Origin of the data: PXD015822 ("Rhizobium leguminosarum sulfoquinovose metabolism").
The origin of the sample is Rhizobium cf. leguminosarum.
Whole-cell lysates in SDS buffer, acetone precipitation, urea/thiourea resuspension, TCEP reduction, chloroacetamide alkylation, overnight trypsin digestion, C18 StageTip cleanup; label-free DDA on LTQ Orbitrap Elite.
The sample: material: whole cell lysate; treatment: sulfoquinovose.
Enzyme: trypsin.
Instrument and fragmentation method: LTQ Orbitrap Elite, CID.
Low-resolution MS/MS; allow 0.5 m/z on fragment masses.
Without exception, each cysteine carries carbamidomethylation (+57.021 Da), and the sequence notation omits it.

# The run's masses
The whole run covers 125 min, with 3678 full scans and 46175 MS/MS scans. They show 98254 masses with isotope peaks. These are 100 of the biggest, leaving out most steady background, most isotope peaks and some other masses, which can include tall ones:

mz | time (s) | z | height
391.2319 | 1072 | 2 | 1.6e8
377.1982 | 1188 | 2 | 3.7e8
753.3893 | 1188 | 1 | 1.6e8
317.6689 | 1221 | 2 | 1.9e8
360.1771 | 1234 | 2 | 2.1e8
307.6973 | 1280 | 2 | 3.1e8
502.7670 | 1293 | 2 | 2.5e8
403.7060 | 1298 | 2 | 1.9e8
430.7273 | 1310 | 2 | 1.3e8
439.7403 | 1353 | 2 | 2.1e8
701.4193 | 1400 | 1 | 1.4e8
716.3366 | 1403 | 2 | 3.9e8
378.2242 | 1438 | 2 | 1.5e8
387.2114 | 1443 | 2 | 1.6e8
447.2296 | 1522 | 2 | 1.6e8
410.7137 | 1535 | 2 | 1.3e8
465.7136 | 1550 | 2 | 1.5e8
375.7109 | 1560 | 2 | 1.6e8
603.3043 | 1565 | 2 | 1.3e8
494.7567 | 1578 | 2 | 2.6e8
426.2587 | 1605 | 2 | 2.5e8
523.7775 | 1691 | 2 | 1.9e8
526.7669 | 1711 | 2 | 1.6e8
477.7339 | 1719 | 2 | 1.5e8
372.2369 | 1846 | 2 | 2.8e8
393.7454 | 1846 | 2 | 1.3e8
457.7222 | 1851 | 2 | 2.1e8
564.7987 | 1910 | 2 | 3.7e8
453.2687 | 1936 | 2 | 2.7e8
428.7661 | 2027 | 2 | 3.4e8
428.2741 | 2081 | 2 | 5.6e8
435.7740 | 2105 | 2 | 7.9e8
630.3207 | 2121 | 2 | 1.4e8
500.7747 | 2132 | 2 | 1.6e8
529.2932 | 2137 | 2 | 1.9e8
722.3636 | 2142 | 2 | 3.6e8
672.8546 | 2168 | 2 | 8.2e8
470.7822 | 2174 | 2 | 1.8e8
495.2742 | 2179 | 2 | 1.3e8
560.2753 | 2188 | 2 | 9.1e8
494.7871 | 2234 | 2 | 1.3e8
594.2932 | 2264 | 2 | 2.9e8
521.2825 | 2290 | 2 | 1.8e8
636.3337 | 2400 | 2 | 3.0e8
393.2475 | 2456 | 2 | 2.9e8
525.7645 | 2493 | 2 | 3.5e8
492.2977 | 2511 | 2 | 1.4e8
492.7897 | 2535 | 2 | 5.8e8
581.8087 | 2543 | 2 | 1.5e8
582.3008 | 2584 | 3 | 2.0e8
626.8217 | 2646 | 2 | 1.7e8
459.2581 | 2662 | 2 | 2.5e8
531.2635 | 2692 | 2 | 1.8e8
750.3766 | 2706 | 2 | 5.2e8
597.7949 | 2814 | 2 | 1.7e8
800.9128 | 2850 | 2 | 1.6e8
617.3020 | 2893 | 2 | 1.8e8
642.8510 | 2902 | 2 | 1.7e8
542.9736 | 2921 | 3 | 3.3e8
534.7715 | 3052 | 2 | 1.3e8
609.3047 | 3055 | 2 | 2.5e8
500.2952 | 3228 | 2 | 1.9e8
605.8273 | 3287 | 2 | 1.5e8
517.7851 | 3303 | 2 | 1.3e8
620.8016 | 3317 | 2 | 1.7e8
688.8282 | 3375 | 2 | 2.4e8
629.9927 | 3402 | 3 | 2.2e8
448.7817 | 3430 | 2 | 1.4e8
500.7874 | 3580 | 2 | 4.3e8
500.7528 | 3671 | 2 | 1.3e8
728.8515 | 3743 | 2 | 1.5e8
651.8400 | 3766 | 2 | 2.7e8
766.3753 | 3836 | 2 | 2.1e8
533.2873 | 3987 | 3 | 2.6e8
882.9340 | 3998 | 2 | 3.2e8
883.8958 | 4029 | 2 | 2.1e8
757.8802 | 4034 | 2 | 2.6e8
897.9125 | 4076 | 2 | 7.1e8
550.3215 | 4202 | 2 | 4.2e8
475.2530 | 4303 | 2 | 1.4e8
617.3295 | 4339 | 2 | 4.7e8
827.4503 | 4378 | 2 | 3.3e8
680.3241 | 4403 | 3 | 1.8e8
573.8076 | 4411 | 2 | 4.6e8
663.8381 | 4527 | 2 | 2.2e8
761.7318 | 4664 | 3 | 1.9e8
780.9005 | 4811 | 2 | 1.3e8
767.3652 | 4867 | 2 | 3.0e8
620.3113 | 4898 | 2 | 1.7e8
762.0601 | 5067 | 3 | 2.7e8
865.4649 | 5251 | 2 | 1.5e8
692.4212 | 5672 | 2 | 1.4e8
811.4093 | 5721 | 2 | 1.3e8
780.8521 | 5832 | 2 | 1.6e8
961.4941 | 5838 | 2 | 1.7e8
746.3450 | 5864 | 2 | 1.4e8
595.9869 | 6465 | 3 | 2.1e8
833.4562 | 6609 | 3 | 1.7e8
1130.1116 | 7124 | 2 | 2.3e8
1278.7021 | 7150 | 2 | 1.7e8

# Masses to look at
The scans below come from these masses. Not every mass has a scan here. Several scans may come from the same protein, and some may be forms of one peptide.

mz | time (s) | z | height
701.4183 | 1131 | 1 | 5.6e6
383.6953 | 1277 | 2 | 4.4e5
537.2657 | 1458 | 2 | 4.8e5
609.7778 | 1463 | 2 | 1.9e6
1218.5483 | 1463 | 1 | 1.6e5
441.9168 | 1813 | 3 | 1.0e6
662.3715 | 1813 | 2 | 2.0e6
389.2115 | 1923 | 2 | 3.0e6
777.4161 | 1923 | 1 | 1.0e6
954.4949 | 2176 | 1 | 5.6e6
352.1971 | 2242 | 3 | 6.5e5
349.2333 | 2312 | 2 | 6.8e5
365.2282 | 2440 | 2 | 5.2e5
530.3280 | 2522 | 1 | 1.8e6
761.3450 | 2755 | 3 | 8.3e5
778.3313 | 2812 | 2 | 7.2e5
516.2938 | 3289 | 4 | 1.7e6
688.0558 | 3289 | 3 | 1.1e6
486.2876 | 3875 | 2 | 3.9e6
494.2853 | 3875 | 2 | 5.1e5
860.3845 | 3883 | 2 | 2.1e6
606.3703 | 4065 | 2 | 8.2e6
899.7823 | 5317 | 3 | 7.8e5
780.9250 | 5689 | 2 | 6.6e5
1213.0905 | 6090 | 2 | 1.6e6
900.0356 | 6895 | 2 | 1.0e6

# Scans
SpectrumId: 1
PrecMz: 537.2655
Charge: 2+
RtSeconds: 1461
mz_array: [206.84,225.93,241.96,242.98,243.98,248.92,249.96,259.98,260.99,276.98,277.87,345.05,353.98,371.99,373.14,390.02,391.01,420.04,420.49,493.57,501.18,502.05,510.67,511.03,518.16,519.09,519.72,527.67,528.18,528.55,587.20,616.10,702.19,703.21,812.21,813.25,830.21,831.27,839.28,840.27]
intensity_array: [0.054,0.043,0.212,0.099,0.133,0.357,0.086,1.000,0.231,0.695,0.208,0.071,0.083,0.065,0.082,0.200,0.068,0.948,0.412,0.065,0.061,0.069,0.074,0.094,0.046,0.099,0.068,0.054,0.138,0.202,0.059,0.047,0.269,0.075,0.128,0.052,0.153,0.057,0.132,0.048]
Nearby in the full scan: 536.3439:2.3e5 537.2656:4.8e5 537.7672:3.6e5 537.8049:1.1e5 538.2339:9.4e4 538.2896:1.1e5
Best hit: SFHDETLPK
Match confidence: 99%
Not ruled out: none
From: Phosphomethylpyrimidine synthase (thiC, A0A179BAR5, Rhizobium leguminosarum)
What each peak is: 243.98 y2, 587.20 y5, 702.19 y6, 839.28 y7, 420.04 y7++, 493.57 y8++, 371.99 b3, 616.10 b5, 830.21 b7, 225.93 y2-H2O, 353.98 b3-H2O, 812.21 b7-H2O, 206.84 a2, 528.18 precursor-H2O++, 703.21 y6 iso1, 813.25 b7-H2O iso1, 831.27 b7 iso1, 840.27 y7 iso1

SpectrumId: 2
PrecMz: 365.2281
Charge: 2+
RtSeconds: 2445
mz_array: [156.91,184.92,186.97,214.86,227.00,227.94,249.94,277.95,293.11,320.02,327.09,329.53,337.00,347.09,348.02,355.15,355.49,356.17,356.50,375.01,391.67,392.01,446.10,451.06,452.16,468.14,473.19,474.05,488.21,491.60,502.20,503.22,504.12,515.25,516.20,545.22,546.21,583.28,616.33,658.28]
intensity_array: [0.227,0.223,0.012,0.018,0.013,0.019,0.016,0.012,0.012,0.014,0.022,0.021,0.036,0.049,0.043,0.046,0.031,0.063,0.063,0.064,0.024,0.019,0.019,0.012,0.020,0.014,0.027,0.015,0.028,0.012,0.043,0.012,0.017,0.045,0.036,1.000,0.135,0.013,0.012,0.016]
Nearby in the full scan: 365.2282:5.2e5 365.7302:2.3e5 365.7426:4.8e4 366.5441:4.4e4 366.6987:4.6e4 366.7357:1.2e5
Best hit: ALGLLDK
Match confidence: 90%
Not ruled out: ALGILDK - 5%
Leucine and isoleucine cannot be told apart here.
From: Imidazolonepropionase (hutI, A0A179BV65, Rhizobium leguminosarum)
What each peak is (top candidate): 375.01 y3, 488.21 y4, 545.22 y5, 184.92 b2, 355.15 b4, 337.00 b4-H2O, 156.91 a2, 327.09 a4, 356.17 precursor-H2O++, 546.21 y5 iso1

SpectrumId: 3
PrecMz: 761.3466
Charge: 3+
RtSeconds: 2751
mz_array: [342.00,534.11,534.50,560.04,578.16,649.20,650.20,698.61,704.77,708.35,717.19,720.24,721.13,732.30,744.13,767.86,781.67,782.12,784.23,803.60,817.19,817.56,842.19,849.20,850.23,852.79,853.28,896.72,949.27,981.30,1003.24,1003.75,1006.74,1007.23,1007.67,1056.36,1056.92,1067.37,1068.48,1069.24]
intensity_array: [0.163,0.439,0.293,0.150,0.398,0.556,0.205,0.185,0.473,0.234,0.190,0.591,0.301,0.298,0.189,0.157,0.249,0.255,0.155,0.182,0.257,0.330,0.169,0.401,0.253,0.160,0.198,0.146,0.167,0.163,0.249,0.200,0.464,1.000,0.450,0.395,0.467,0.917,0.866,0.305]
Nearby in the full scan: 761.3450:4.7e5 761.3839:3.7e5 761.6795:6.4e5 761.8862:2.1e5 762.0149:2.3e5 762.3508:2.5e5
Best hit: VAVNGERDPDYSEEAASDVMK
Match confidence: 90%
Not ruled out: none
From: Arginine biosynthesis bifunctional protein ArgJ (argJ, A0A179BS90, Rhizobium leguminosarum) (or a close relative)
What each peak is: 534.11 y10++, 1007.23 y18++, 1056.92 y19++, 704.77 y19+++, 717.19 b13++, 781.67 b14++, 817.19 b15++, 852.79 b16++, 1003.24 b19++

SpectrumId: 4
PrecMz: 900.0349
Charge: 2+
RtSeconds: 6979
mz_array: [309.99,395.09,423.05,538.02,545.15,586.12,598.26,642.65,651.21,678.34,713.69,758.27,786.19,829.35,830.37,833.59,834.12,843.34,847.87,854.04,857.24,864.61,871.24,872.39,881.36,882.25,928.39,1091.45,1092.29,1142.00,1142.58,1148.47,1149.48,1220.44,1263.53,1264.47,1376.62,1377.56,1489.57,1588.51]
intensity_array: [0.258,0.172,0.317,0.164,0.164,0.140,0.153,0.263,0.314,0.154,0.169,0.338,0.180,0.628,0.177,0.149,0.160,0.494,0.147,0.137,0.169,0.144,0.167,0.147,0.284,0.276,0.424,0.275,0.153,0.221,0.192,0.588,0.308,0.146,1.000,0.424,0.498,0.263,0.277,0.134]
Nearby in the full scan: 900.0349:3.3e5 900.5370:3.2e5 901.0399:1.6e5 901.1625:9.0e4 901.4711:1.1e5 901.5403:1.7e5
Best hit: IPVLIDGYVATAAAAILK
Match confidence: 99%
Not ruled out: none
From: Nicotinate-nucleotide--dimethylbenzimidazole phosphoribosyltransferase (cobT, A0A179BCE4, Rhizobium leguminosarum)
What each peak is: 586.12 y6, 758.27 y8, 829.35 y9, 928.39 y10, 1091.45 y11, 1148.47 y12, 1263.53 y13, 1376.62 y14, 1489.57 y15, 309.99 b3, 423.05 b4, 651.21 b6, 871.24 b8, 1142.58 b11, 395.09 a4, 843.34 y17++ or a8, 830.37 y9 iso1, 1092.29 y11 iso1, 1149.48 y12 iso1, 1264.47 y13 iso1, 1377.56 y14 iso1

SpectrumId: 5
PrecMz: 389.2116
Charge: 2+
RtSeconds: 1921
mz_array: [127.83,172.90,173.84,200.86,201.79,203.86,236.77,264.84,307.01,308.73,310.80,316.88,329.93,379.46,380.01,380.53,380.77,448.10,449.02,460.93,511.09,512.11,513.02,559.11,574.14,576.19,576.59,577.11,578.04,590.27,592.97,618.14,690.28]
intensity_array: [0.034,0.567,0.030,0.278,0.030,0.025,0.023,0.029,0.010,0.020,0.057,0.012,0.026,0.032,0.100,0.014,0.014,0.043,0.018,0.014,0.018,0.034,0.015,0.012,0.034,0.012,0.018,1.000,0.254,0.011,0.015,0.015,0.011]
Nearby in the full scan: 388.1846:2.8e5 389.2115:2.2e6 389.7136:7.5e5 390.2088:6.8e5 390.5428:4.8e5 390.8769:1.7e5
Best hit: SIEMLGK
Match confidence: 99%
Not ruled out: none
From: Nicotinate-nucleotide--dimethylbenzimidazole phosphoribosyltransferase (cobT, A0A179BCE4, Rhizobium leguminosarum)
What each peak is: 203.86 y2, 448.10 y4, 577.11 y5, 200.86 b2, 329.93 b3, 574.14 b5, 172.90 a2, 380.01 precursor-H2O++, 449.02 y4 iso1, 578.04 y5 iso1

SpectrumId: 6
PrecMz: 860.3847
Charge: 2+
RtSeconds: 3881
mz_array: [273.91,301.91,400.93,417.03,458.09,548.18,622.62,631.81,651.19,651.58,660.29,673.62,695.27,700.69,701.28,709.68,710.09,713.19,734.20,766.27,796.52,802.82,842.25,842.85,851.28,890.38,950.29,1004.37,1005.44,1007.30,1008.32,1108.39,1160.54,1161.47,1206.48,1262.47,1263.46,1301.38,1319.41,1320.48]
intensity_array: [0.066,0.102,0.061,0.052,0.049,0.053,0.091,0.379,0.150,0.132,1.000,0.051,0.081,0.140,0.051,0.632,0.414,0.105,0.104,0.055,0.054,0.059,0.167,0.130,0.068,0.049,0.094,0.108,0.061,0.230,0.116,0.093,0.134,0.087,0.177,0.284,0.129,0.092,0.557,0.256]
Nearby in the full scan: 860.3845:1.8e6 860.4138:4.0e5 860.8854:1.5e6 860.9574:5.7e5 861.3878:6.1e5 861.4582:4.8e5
Best hit: DWVGPGTGSEGEMLER
Match confidence: 99%
Not ruled out: none
From: Nicotinate-nucleotide--dimethylbenzimidazole phosphoribosyltransferase (cobT, A0A179BCE4, Rhizobium leguminosarum)
What each peak is: 417.03 y3, 548.18 y4, 734.20 y6, 950.29 y8, 1007.30 y9, 1108.39 y10, 1262.47 y12, 631.81 y12++, 1319.41 y13, 660.29 y13++, 709.68 y14++, 802.82 y15++, 301.91 b2, 400.93 b3, 458.09 b4, 713.19 b7, 622.62 y12-H2O++, 1301.38 y13-H2O, 651.19 y13-H2O++, 700.69 y14-H2O++, 695.27 b7-H2O, 273.91 a2, 851.28 precursor-H2O++, 1008.32 y9 iso1, 1263.46 y12 iso1, 1320.48 y13 iso1

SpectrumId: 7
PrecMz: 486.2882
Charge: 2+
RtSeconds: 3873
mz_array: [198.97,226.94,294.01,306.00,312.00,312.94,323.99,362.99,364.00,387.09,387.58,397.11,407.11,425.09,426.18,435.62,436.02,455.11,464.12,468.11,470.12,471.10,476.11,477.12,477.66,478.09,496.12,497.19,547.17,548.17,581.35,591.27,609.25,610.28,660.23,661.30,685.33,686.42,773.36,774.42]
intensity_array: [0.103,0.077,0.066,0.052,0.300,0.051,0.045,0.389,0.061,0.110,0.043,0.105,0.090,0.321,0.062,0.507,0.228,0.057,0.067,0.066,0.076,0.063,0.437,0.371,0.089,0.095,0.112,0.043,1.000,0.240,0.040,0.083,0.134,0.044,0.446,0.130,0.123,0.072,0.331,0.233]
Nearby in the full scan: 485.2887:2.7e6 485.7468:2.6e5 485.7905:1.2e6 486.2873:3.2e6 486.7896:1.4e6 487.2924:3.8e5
Best hit: TPLLALGMR
Match confidence: 99%
Not ruled out: none
From: Nicotinate-nucleotide--dimethylbenzimidazole phosphoribosyltransferase (cobT, A0A179BCE4, Rhizobium leguminosarum)
What each peak is: 306.00 y2, 362.99 y3, 476.11 y4, 547.17 y5, 660.23 y6, 773.36 y7, 387.09 y7++, 435.62 y8++, 198.97 b2, 312.00 b3, 425.09 b4, 496.12 b5, 609.25 b6, 294.01 b3-H2O, 407.11 b4-H2O, 591.27 b6-H2O, 397.11 a4, 468.11 a5, 581.35 a6, 364.00 y3 iso1, 426.18 b4 iso1, 497.19 b5 iso1, 548.17 y5 iso1, 610.28 b6 iso1, 661.30 y6 iso1

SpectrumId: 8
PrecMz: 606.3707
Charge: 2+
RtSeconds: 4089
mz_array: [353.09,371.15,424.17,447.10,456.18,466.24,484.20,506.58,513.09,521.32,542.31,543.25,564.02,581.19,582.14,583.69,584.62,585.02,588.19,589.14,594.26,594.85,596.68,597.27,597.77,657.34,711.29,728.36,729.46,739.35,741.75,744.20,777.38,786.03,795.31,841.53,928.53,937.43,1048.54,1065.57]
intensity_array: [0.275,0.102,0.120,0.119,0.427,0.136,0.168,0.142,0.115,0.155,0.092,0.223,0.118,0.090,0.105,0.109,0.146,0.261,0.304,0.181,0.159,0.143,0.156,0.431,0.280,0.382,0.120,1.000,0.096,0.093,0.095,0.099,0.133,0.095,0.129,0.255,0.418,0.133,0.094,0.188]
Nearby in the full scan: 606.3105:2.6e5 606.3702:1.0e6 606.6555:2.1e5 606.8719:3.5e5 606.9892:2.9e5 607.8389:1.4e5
Best hit: IGLSIANSPLVK
Match confidence: 99%
Not ruled out: none
From: Arginine biosynthesis bifunctional protein ArgJ (argJ, A0A179BS90, Rhizobium leguminosarum)
What each peak is: 456.18 y4, 543.25 y5, 657.34 y6, 728.36 y7, 841.53 y8, 928.53 y9, 521.32 y10++, 371.15 b4, 484.20 b5, 1065.57 b11, 353.09 b4-H2O, 466.24 b5-H2O, 739.35 b8-NH3, 1048.54 b11-NH3, 597.27 precursor-H2O++, 729.46 y7 iso1

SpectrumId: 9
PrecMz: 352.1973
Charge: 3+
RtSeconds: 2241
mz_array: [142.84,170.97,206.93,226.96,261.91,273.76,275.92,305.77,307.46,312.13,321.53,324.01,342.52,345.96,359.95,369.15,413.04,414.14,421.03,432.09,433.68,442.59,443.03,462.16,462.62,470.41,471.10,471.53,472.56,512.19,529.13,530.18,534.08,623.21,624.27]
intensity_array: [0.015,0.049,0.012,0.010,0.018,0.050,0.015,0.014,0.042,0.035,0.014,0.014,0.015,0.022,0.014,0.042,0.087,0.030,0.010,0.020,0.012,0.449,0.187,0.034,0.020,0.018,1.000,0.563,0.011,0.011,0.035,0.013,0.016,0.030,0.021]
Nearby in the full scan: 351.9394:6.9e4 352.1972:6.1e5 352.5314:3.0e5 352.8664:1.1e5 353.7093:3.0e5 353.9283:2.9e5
Best hit: IGFNPLHTR
Match confidence: 99%
Not ruled out: none
From: Imidazolonepropionase (hutI, A0A179BV65, Rhizobium leguminosarum)
What each peak is: 413.04 y3, 623.21 y5, 312.13 y5++, 369.15 y6++, 442.59 y7++, 471.10 y8++, 170.97 b2, 432.09 b4, 529.13 b5, 462.16 y8-H2O++, 530.18 b5 iso1

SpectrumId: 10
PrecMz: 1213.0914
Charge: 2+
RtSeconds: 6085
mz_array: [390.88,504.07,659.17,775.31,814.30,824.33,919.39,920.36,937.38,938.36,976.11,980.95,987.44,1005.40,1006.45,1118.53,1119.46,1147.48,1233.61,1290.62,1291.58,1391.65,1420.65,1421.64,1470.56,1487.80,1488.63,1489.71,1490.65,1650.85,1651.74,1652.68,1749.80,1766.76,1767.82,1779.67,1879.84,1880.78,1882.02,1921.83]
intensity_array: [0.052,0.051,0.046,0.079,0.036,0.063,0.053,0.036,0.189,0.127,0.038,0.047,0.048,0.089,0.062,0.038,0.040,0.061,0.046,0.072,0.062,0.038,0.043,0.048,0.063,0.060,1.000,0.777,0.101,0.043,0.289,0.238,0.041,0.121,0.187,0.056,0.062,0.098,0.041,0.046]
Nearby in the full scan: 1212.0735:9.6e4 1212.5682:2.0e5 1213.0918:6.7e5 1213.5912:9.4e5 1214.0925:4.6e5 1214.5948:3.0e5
Best hit: VFDLALDYPTGDITEEAALSER
Match confidence: 99%
Not ruled out: none
From: Nicotinate-nucleotide--dimethylbenzimidazole phosphoribosyltransferase (cobT, A0A179BCE4, Rhizobium leguminosarum)
What each peak is: 504.07 y4, 775.31 y7, 1005.40 y9, 1118.53 y10, 1233.61 y11, 1290.62 y12, 1391.65 y13, 1488.63 y14, 1651.74 y15, 1766.76 y16, 1879.84 y17, 976.11 y18++, 659.17 b6, 937.38 b8, 1420.65 b13, 1650.85 b15, 1779.67 b16, 1921.83 b18, 987.44 y9-H2O, 1470.56 y14-H2O, 1749.80 y16-NH3, 919.39 b8-H2O, 938.36 b8 iso1, 1291.58 y12 iso1, 1489.71 y14 iso1, 1652.68 y15 iso1

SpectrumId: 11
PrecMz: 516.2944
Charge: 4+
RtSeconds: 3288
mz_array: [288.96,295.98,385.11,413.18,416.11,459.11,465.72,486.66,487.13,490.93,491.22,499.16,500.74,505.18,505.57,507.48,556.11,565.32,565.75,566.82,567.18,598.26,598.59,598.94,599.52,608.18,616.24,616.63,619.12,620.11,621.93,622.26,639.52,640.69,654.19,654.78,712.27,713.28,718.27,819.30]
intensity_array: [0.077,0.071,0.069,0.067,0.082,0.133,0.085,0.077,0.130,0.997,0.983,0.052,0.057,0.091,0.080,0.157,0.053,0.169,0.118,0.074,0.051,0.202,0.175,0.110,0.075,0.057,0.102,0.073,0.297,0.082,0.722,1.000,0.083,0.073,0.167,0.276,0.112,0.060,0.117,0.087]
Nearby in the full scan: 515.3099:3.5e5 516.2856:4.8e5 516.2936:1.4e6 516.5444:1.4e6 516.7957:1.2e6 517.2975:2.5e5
Best hit: TPAVNRPLVAIFAGNHGVTK
Match confidence: 90%
Not ruled out: none
From: Nicotinate-nucleotide--dimethylbenzimidazole phosphoribosyltransferase (cobT, A0A179BCE4, Rhizobium leguminosarum)
What each peak is: 621.93 y18+++, 598.59 y17+++ or y12-H2O++, 639.52 b6 or b19+++, 712.27 y7 or y14++

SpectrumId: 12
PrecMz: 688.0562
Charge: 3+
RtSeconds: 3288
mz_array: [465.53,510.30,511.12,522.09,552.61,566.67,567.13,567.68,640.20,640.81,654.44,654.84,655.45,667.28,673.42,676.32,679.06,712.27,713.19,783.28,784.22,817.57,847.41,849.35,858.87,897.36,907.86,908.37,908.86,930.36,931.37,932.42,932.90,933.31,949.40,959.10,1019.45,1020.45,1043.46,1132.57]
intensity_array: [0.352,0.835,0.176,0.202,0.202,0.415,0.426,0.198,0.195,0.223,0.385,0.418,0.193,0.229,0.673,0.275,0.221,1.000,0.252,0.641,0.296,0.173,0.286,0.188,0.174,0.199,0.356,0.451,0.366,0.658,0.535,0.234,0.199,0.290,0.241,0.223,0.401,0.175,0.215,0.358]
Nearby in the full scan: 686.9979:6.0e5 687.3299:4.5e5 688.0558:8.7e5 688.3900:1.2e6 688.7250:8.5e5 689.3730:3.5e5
Best hit: TPAVNRPLVAIFAGNHGVTK
Match confidence: 99%
Not ruled out: none
From: Nicotinate-nucleotide--dimethylbenzimidazole phosphoribosyltransferase (cobT, A0A179BCE4, Rhizobium leguminosarum)
What each peak is: 712.27 y7, 783.28 y8, 930.36 y9, 1043.46 y10, 522.09 y10++, 847.41 y16++, 897.36 y17++, 932.90 y18++, 654.44 y19+++, 1019.45 b10, 510.30 b10++, 1132.57 b11, 567.13 b11++, 640.81 b12++, 676.32 b13++, 858.87 b17++, 908.37 b18++, 949.40 b19-H2O++, 667.28 b13-NH3++ or b13-H2O++, 849.35 b8 or b17-H2O++, 713.19 y7 iso1, 784.22 y8 iso1, 1020.45 b10 iso1

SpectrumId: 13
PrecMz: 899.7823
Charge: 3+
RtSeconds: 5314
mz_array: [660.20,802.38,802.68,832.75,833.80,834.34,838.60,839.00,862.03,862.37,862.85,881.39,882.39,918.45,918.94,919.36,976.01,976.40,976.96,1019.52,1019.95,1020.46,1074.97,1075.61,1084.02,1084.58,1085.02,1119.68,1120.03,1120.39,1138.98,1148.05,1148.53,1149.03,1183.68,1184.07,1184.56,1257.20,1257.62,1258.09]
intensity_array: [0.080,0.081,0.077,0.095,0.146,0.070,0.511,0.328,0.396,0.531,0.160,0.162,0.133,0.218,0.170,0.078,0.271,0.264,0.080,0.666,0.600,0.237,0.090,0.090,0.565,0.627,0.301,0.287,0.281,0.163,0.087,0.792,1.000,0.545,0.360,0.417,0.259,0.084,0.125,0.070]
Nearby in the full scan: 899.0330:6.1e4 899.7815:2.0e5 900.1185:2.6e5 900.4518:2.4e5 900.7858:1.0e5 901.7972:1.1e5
Best hit: IAFAGAESDLPASAIEHSEIVDLEGR
Match confidence: 90%
Not ruled out: none
From: Imidazolonepropionase (hutI, A0A179BV65, Rhizobium leguminosarum)
What each peak is: 862.03 y16++, 918.45 y17++, 976.01 y18++, 1019.52 y19++, 1084.02 y20++, 1119.68 y21++, 1148.53 y22++, 1184.07 y23++, 1257.20 y24++, 838.60 y24+++, 660.20 b7, 834.34 a9

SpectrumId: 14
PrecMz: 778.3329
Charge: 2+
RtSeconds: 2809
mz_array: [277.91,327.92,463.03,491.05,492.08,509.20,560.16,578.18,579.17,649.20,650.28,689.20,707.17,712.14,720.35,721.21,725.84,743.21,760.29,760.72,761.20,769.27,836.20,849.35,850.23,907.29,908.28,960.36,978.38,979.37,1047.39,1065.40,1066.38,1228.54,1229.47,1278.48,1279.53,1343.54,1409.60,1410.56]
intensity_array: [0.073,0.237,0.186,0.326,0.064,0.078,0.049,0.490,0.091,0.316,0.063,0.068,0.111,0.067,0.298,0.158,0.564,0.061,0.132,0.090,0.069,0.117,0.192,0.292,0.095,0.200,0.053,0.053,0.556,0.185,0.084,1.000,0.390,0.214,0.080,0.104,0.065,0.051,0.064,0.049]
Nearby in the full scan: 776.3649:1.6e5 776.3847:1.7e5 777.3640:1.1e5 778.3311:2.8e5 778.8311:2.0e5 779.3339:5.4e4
Best hit: DPDYSEEAASNVMK
Match confidence: 99%
Not ruled out: none
From: Arginine biosynthesis bifunctional protein ArgJ (argJ, A0A179BS90, Rhizobium leguminosarum)
What each peak is: 649.20 y6, 720.35 y7, 849.35 y8, 978.38 y9, 1065.40 y10, 1228.54 y11, 1343.54 y12, 327.92 b3, 707.17 b6, 836.20 b7, 907.29 b8, 1278.48 b12, 1409.60 b13, 689.20 b6-H2O, 463.03 a4, 491.05 b4 or y4, 578.18 y5 or b5, 1047.39 y10-H2O or b10-H2O, 769.27 precursor-H2O++, 650.28 y6 iso1, 721.21 y7 iso1, 850.23 y8 iso1, 908.28 b8 iso1, 979.37 y9 iso1, 1066.38 y10 iso1, 1229.47 y11 iso1, 1279.53 b12 iso1, 1410.56 b13 iso1

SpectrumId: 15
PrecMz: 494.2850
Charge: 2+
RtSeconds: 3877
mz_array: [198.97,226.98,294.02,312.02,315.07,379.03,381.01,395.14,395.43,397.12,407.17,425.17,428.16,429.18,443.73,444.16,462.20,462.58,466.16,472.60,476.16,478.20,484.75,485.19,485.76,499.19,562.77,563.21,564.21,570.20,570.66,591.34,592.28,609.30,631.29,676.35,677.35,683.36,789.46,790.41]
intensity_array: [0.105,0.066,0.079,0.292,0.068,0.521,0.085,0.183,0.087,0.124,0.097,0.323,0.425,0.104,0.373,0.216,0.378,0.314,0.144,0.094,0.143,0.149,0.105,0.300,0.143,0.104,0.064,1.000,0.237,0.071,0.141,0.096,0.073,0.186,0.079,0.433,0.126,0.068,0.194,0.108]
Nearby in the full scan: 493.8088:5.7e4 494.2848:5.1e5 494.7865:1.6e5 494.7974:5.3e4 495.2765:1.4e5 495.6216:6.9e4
Compared with scan 7, this peptide measures about 15.99 Da heavier. Recurring here: that scan's b2, b3, b4 and b6. Shifted by that mass, divided by the ion's charge: scan 7's y3 to 379.03, y5 to 563.21, y6 to 676.35, y7 to 789.46, y7++ to 395.14.
Best hit: TPLLALGM[Oxidation]R
Match confidence: 98%
Not ruled out: none
From: Nicotinate-nucleotide--dimethylbenzimidazole phosphoribosyltransferase (cobT, A0A179BCE4, Rhizobium leguminosarum)
What each peak is: 379.03 y3, 563.21 y5, 676.35 y6, 789.46 y7, 395.14 y7++, 443.73 y8++, 198.97 b2, 312.02 b3, 425.17 b4, 609.30 b6, 294.02 b3-H2O, 407.17 b4-H2O, 478.20 b5-H2O, 591.34 b6-H2O, 485.19 precursor-H2O++, 564.21 y5 iso1, 677.35 y6 iso1, 790.41 y7 iso1

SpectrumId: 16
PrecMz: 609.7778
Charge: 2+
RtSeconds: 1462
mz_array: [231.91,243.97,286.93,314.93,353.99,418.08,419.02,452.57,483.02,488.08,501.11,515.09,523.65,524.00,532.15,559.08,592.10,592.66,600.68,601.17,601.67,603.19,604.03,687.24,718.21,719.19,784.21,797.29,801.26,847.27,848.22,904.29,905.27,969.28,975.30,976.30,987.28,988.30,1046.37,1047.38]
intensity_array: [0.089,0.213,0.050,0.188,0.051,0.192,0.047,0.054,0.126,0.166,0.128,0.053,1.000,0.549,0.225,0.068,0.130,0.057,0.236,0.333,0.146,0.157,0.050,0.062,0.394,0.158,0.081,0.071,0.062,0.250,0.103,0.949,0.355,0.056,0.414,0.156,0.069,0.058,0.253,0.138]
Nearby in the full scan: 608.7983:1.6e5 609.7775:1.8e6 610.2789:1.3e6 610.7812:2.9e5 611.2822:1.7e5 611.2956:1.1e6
Best hit: TAAAGEDANWGR
Match confidence: 99%
Not ruled out: none
From: Arginine biosynthesis bifunctional protein ArgJ (argJ, A0A179BS90, Rhizobium leguminosarum)
What each peak is: 231.91 y2, 418.08 y3, 532.15 y4, 603.19 y5, 718.21 y6, 847.27 y7, 904.29 y8, 452.57 y8++, 975.30 y9, 488.08 y9++, 1046.37 y10, 523.65 y10++, 559.08 y11++, 243.97 b3, 314.93 b4, 501.11 b6, 687.24 b8, 801.26 b9, 987.28 b10, 515.09 y4-NH3, 353.99 b5-H2O, 483.02 b6-H2O, 784.21 b9-NH3, 969.28 b10-H2O, 286.93 a4, 600.68 precursor-H2O++, 419.02 y3 iso1, 604.03 y5 iso1, 719.19 y6 iso1, 848.22 y7 iso1, 905.27 y8 iso1, 976.30 y9 iso1, 1047.38 y10 iso1

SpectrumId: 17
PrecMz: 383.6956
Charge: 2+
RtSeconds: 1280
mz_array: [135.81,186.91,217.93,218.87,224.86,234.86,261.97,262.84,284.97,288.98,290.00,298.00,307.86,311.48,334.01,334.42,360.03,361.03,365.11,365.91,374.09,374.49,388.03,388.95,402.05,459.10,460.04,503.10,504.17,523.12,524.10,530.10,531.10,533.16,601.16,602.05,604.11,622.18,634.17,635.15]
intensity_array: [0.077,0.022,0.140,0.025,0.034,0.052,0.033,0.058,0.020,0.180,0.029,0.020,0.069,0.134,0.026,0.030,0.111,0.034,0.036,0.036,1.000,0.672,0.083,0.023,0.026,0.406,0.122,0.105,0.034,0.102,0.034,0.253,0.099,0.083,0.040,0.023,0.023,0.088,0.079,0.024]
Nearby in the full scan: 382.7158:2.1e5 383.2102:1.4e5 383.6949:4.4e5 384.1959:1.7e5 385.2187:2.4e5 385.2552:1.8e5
Best hit: SGYGLNR
Match confidence: 95%
Not ruled out: none
From: Imidazolonepropionase (hutI, A0A179BV65, Rhizobium leguminosarum)
What each peak is: 288.98 y2, 402.05 y3, 459.10 y4, 622.18 y5, 311.48 y5++, 307.86 b3, 365.11 b4, 374.49 precursor-H2O++

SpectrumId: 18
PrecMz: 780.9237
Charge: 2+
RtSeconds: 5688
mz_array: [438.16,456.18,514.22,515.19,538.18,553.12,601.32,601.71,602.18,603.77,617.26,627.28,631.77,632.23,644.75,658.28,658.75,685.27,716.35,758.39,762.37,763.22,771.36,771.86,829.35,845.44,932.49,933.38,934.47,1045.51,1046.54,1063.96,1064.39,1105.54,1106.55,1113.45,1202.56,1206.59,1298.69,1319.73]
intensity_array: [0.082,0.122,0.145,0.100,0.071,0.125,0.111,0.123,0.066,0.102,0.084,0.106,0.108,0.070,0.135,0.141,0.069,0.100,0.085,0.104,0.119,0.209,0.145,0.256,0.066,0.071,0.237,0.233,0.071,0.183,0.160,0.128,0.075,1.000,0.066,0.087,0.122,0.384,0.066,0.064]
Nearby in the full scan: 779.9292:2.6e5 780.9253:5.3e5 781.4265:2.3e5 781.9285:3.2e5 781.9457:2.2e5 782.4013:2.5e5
Best hit: AGIITPEMEFIAIR
Match confidence: 75%
Not ruled out: none
From: Phosphomethylpyrimidine synthase (thiC, A0A179BAR5, Rhizobium leguminosarum), if the peptide is right
What each peak is: 1105.54 y9, 1206.59 y10, 603.77 y10++, 1319.73 y11, 456.18 b5, 1202.56 b11, 601.32 y5-H2O, 438.16 b5-H2O, 553.12 y9++ or b6, 771.86 precursor-H2O++, 1106.55 y9 iso1

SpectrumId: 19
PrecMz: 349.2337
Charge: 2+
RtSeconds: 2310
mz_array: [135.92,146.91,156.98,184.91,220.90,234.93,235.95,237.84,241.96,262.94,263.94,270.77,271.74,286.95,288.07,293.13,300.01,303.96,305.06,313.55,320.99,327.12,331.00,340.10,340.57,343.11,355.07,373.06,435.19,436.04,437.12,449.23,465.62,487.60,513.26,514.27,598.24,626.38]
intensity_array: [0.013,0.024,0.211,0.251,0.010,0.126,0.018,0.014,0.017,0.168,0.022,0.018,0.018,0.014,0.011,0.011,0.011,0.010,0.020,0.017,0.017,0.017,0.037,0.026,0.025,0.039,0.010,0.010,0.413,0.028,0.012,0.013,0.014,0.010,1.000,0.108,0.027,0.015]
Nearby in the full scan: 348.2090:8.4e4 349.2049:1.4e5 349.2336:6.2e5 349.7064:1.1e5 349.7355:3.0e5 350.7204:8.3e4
Best hit: ALGLPVK
Match confidence: 45%
Not ruled out: none
From: Imidazolonepropionase (hutI, A0A179BV65, Rhizobium leguminosarum), if the peptide is right
What each peak is: 146.91 y1, 343.11 y3, 513.26 y5, 184.91 b2, 156.98 a2, 340.10 precursor-H2O++, 514.27 y5 iso1

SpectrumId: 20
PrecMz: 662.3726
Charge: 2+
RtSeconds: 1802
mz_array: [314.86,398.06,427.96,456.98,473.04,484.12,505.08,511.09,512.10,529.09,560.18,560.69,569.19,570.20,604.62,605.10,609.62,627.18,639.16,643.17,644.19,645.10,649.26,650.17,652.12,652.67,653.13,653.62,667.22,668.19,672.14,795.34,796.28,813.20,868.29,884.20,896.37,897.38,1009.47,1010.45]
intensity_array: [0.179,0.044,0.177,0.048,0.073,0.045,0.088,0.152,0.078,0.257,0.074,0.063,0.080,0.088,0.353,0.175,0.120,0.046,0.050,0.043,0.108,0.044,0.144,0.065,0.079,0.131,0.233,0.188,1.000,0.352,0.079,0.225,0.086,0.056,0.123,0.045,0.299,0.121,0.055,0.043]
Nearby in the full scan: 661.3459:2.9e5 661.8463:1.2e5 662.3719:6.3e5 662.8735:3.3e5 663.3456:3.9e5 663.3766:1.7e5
Best hit: DAQLTKPPGALGR
Match confidence: 99%
Not ruled out: none
From: Nicotinate-nucleotide--dimethylbenzimidazole phosphoribosyltransferase (cobT, A0A179BCE4, Rhizobium leguminosarum)
What each peak is: 473.04 y5, 570.20 y6, 667.22 y7, 795.34 y8, 896.37 y9, 1009.47 y10, 505.08 y10++, 569.19 y11++, 604.62 y12++, 314.86 b3, 427.96 b4, 529.09 b5, 649.26 y7-H2O, 560.18 y11-H2O++, 511.09 b5-H2O, 639.16 b6-H2O, 653.13 precursor-H2O++, 668.19 y7 iso1, 796.28 y8 iso1, 897.38 y9 iso1, 1010.45 y10 iso1

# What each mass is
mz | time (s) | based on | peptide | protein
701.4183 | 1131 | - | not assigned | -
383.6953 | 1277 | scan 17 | SGYGLNR | hutI
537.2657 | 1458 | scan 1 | SFHDETLPK | thiC
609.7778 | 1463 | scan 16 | TAAAGEDANWGR | argJ
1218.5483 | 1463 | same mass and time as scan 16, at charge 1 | TAAAGEDANWGR | argJ
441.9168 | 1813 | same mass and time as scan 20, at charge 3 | DAQLTKPPGALGR | cobT
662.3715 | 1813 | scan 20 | DAQLTKPPGALGR | cobT
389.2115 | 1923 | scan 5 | SIEMLGK | cobT
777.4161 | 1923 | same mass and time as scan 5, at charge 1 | SIEMLGK | cobT
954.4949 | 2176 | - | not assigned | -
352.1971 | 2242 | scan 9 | IGFNPLHTR | hutI
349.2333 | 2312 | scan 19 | ALGLPVK (only a guess) | hutI, if the peptide is right
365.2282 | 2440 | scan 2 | ALGLLDK | hutI
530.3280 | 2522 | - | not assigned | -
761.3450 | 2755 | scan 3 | VAVNGERDPDYSEEAASDVMK | argJ (or a close relative)
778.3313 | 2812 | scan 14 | DPDYSEEAASNVMK | argJ
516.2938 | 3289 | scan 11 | TPAVNRPLVAIFAGNHGVTK | cobT
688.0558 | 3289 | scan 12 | TPAVNRPLVAIFAGNHGVTK | cobT
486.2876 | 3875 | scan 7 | TPLLALGMR | cobT
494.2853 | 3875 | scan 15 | TPLLALGM[Oxidation]R | cobT
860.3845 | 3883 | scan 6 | DWVGPGTGSEGEMLER | cobT
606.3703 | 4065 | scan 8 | IGLSIANSPLVK | argJ
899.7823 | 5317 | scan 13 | IAFAGAESDLPASAIEHSEIVDLEGR | hutI
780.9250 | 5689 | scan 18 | AGIITPEMEFIAIR (uncertain) | thiC, if the peptide is right
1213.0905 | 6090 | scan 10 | VFDLALDYPTGDITEEAALSER | cobT
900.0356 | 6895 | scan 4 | IPVLIDGYVATAAAAILK | cobT

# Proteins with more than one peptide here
- Scans 2, 9, 13 and 17: 4 peptides of Imidazolonepropionase (hutI, A0A179BV65, Rhizobium leguminosarum). These scans cover residues 50-75, 155-161, 370-376 and 403-411 of its 420 residues. Scan 19 may belong here too.
- Scans 3, 8, 14 and 16: 4 peptides of Arginine biosynthesis bifunctional protein ArgJ (argJ, A0A179BS90, Rhizobium leguminosarum). These scans cover residues 307-330 and 356-376 of its 413 residues. 1 of the peptides could also come from a close relative.
- Scans 4, 5, 6, 7, 10, 11, 12, 15 and 20: 7 peptides of Nicotinate-nucleotide--dimethylbenzimidazole phosphoribosyltransferase (cobT, A0A179BCE4, Rhizobium leguminosarum). These scans cover residues 33-45, 60-79, 117-138, 185-200, 246-263 and 287-302 of its 338 residues.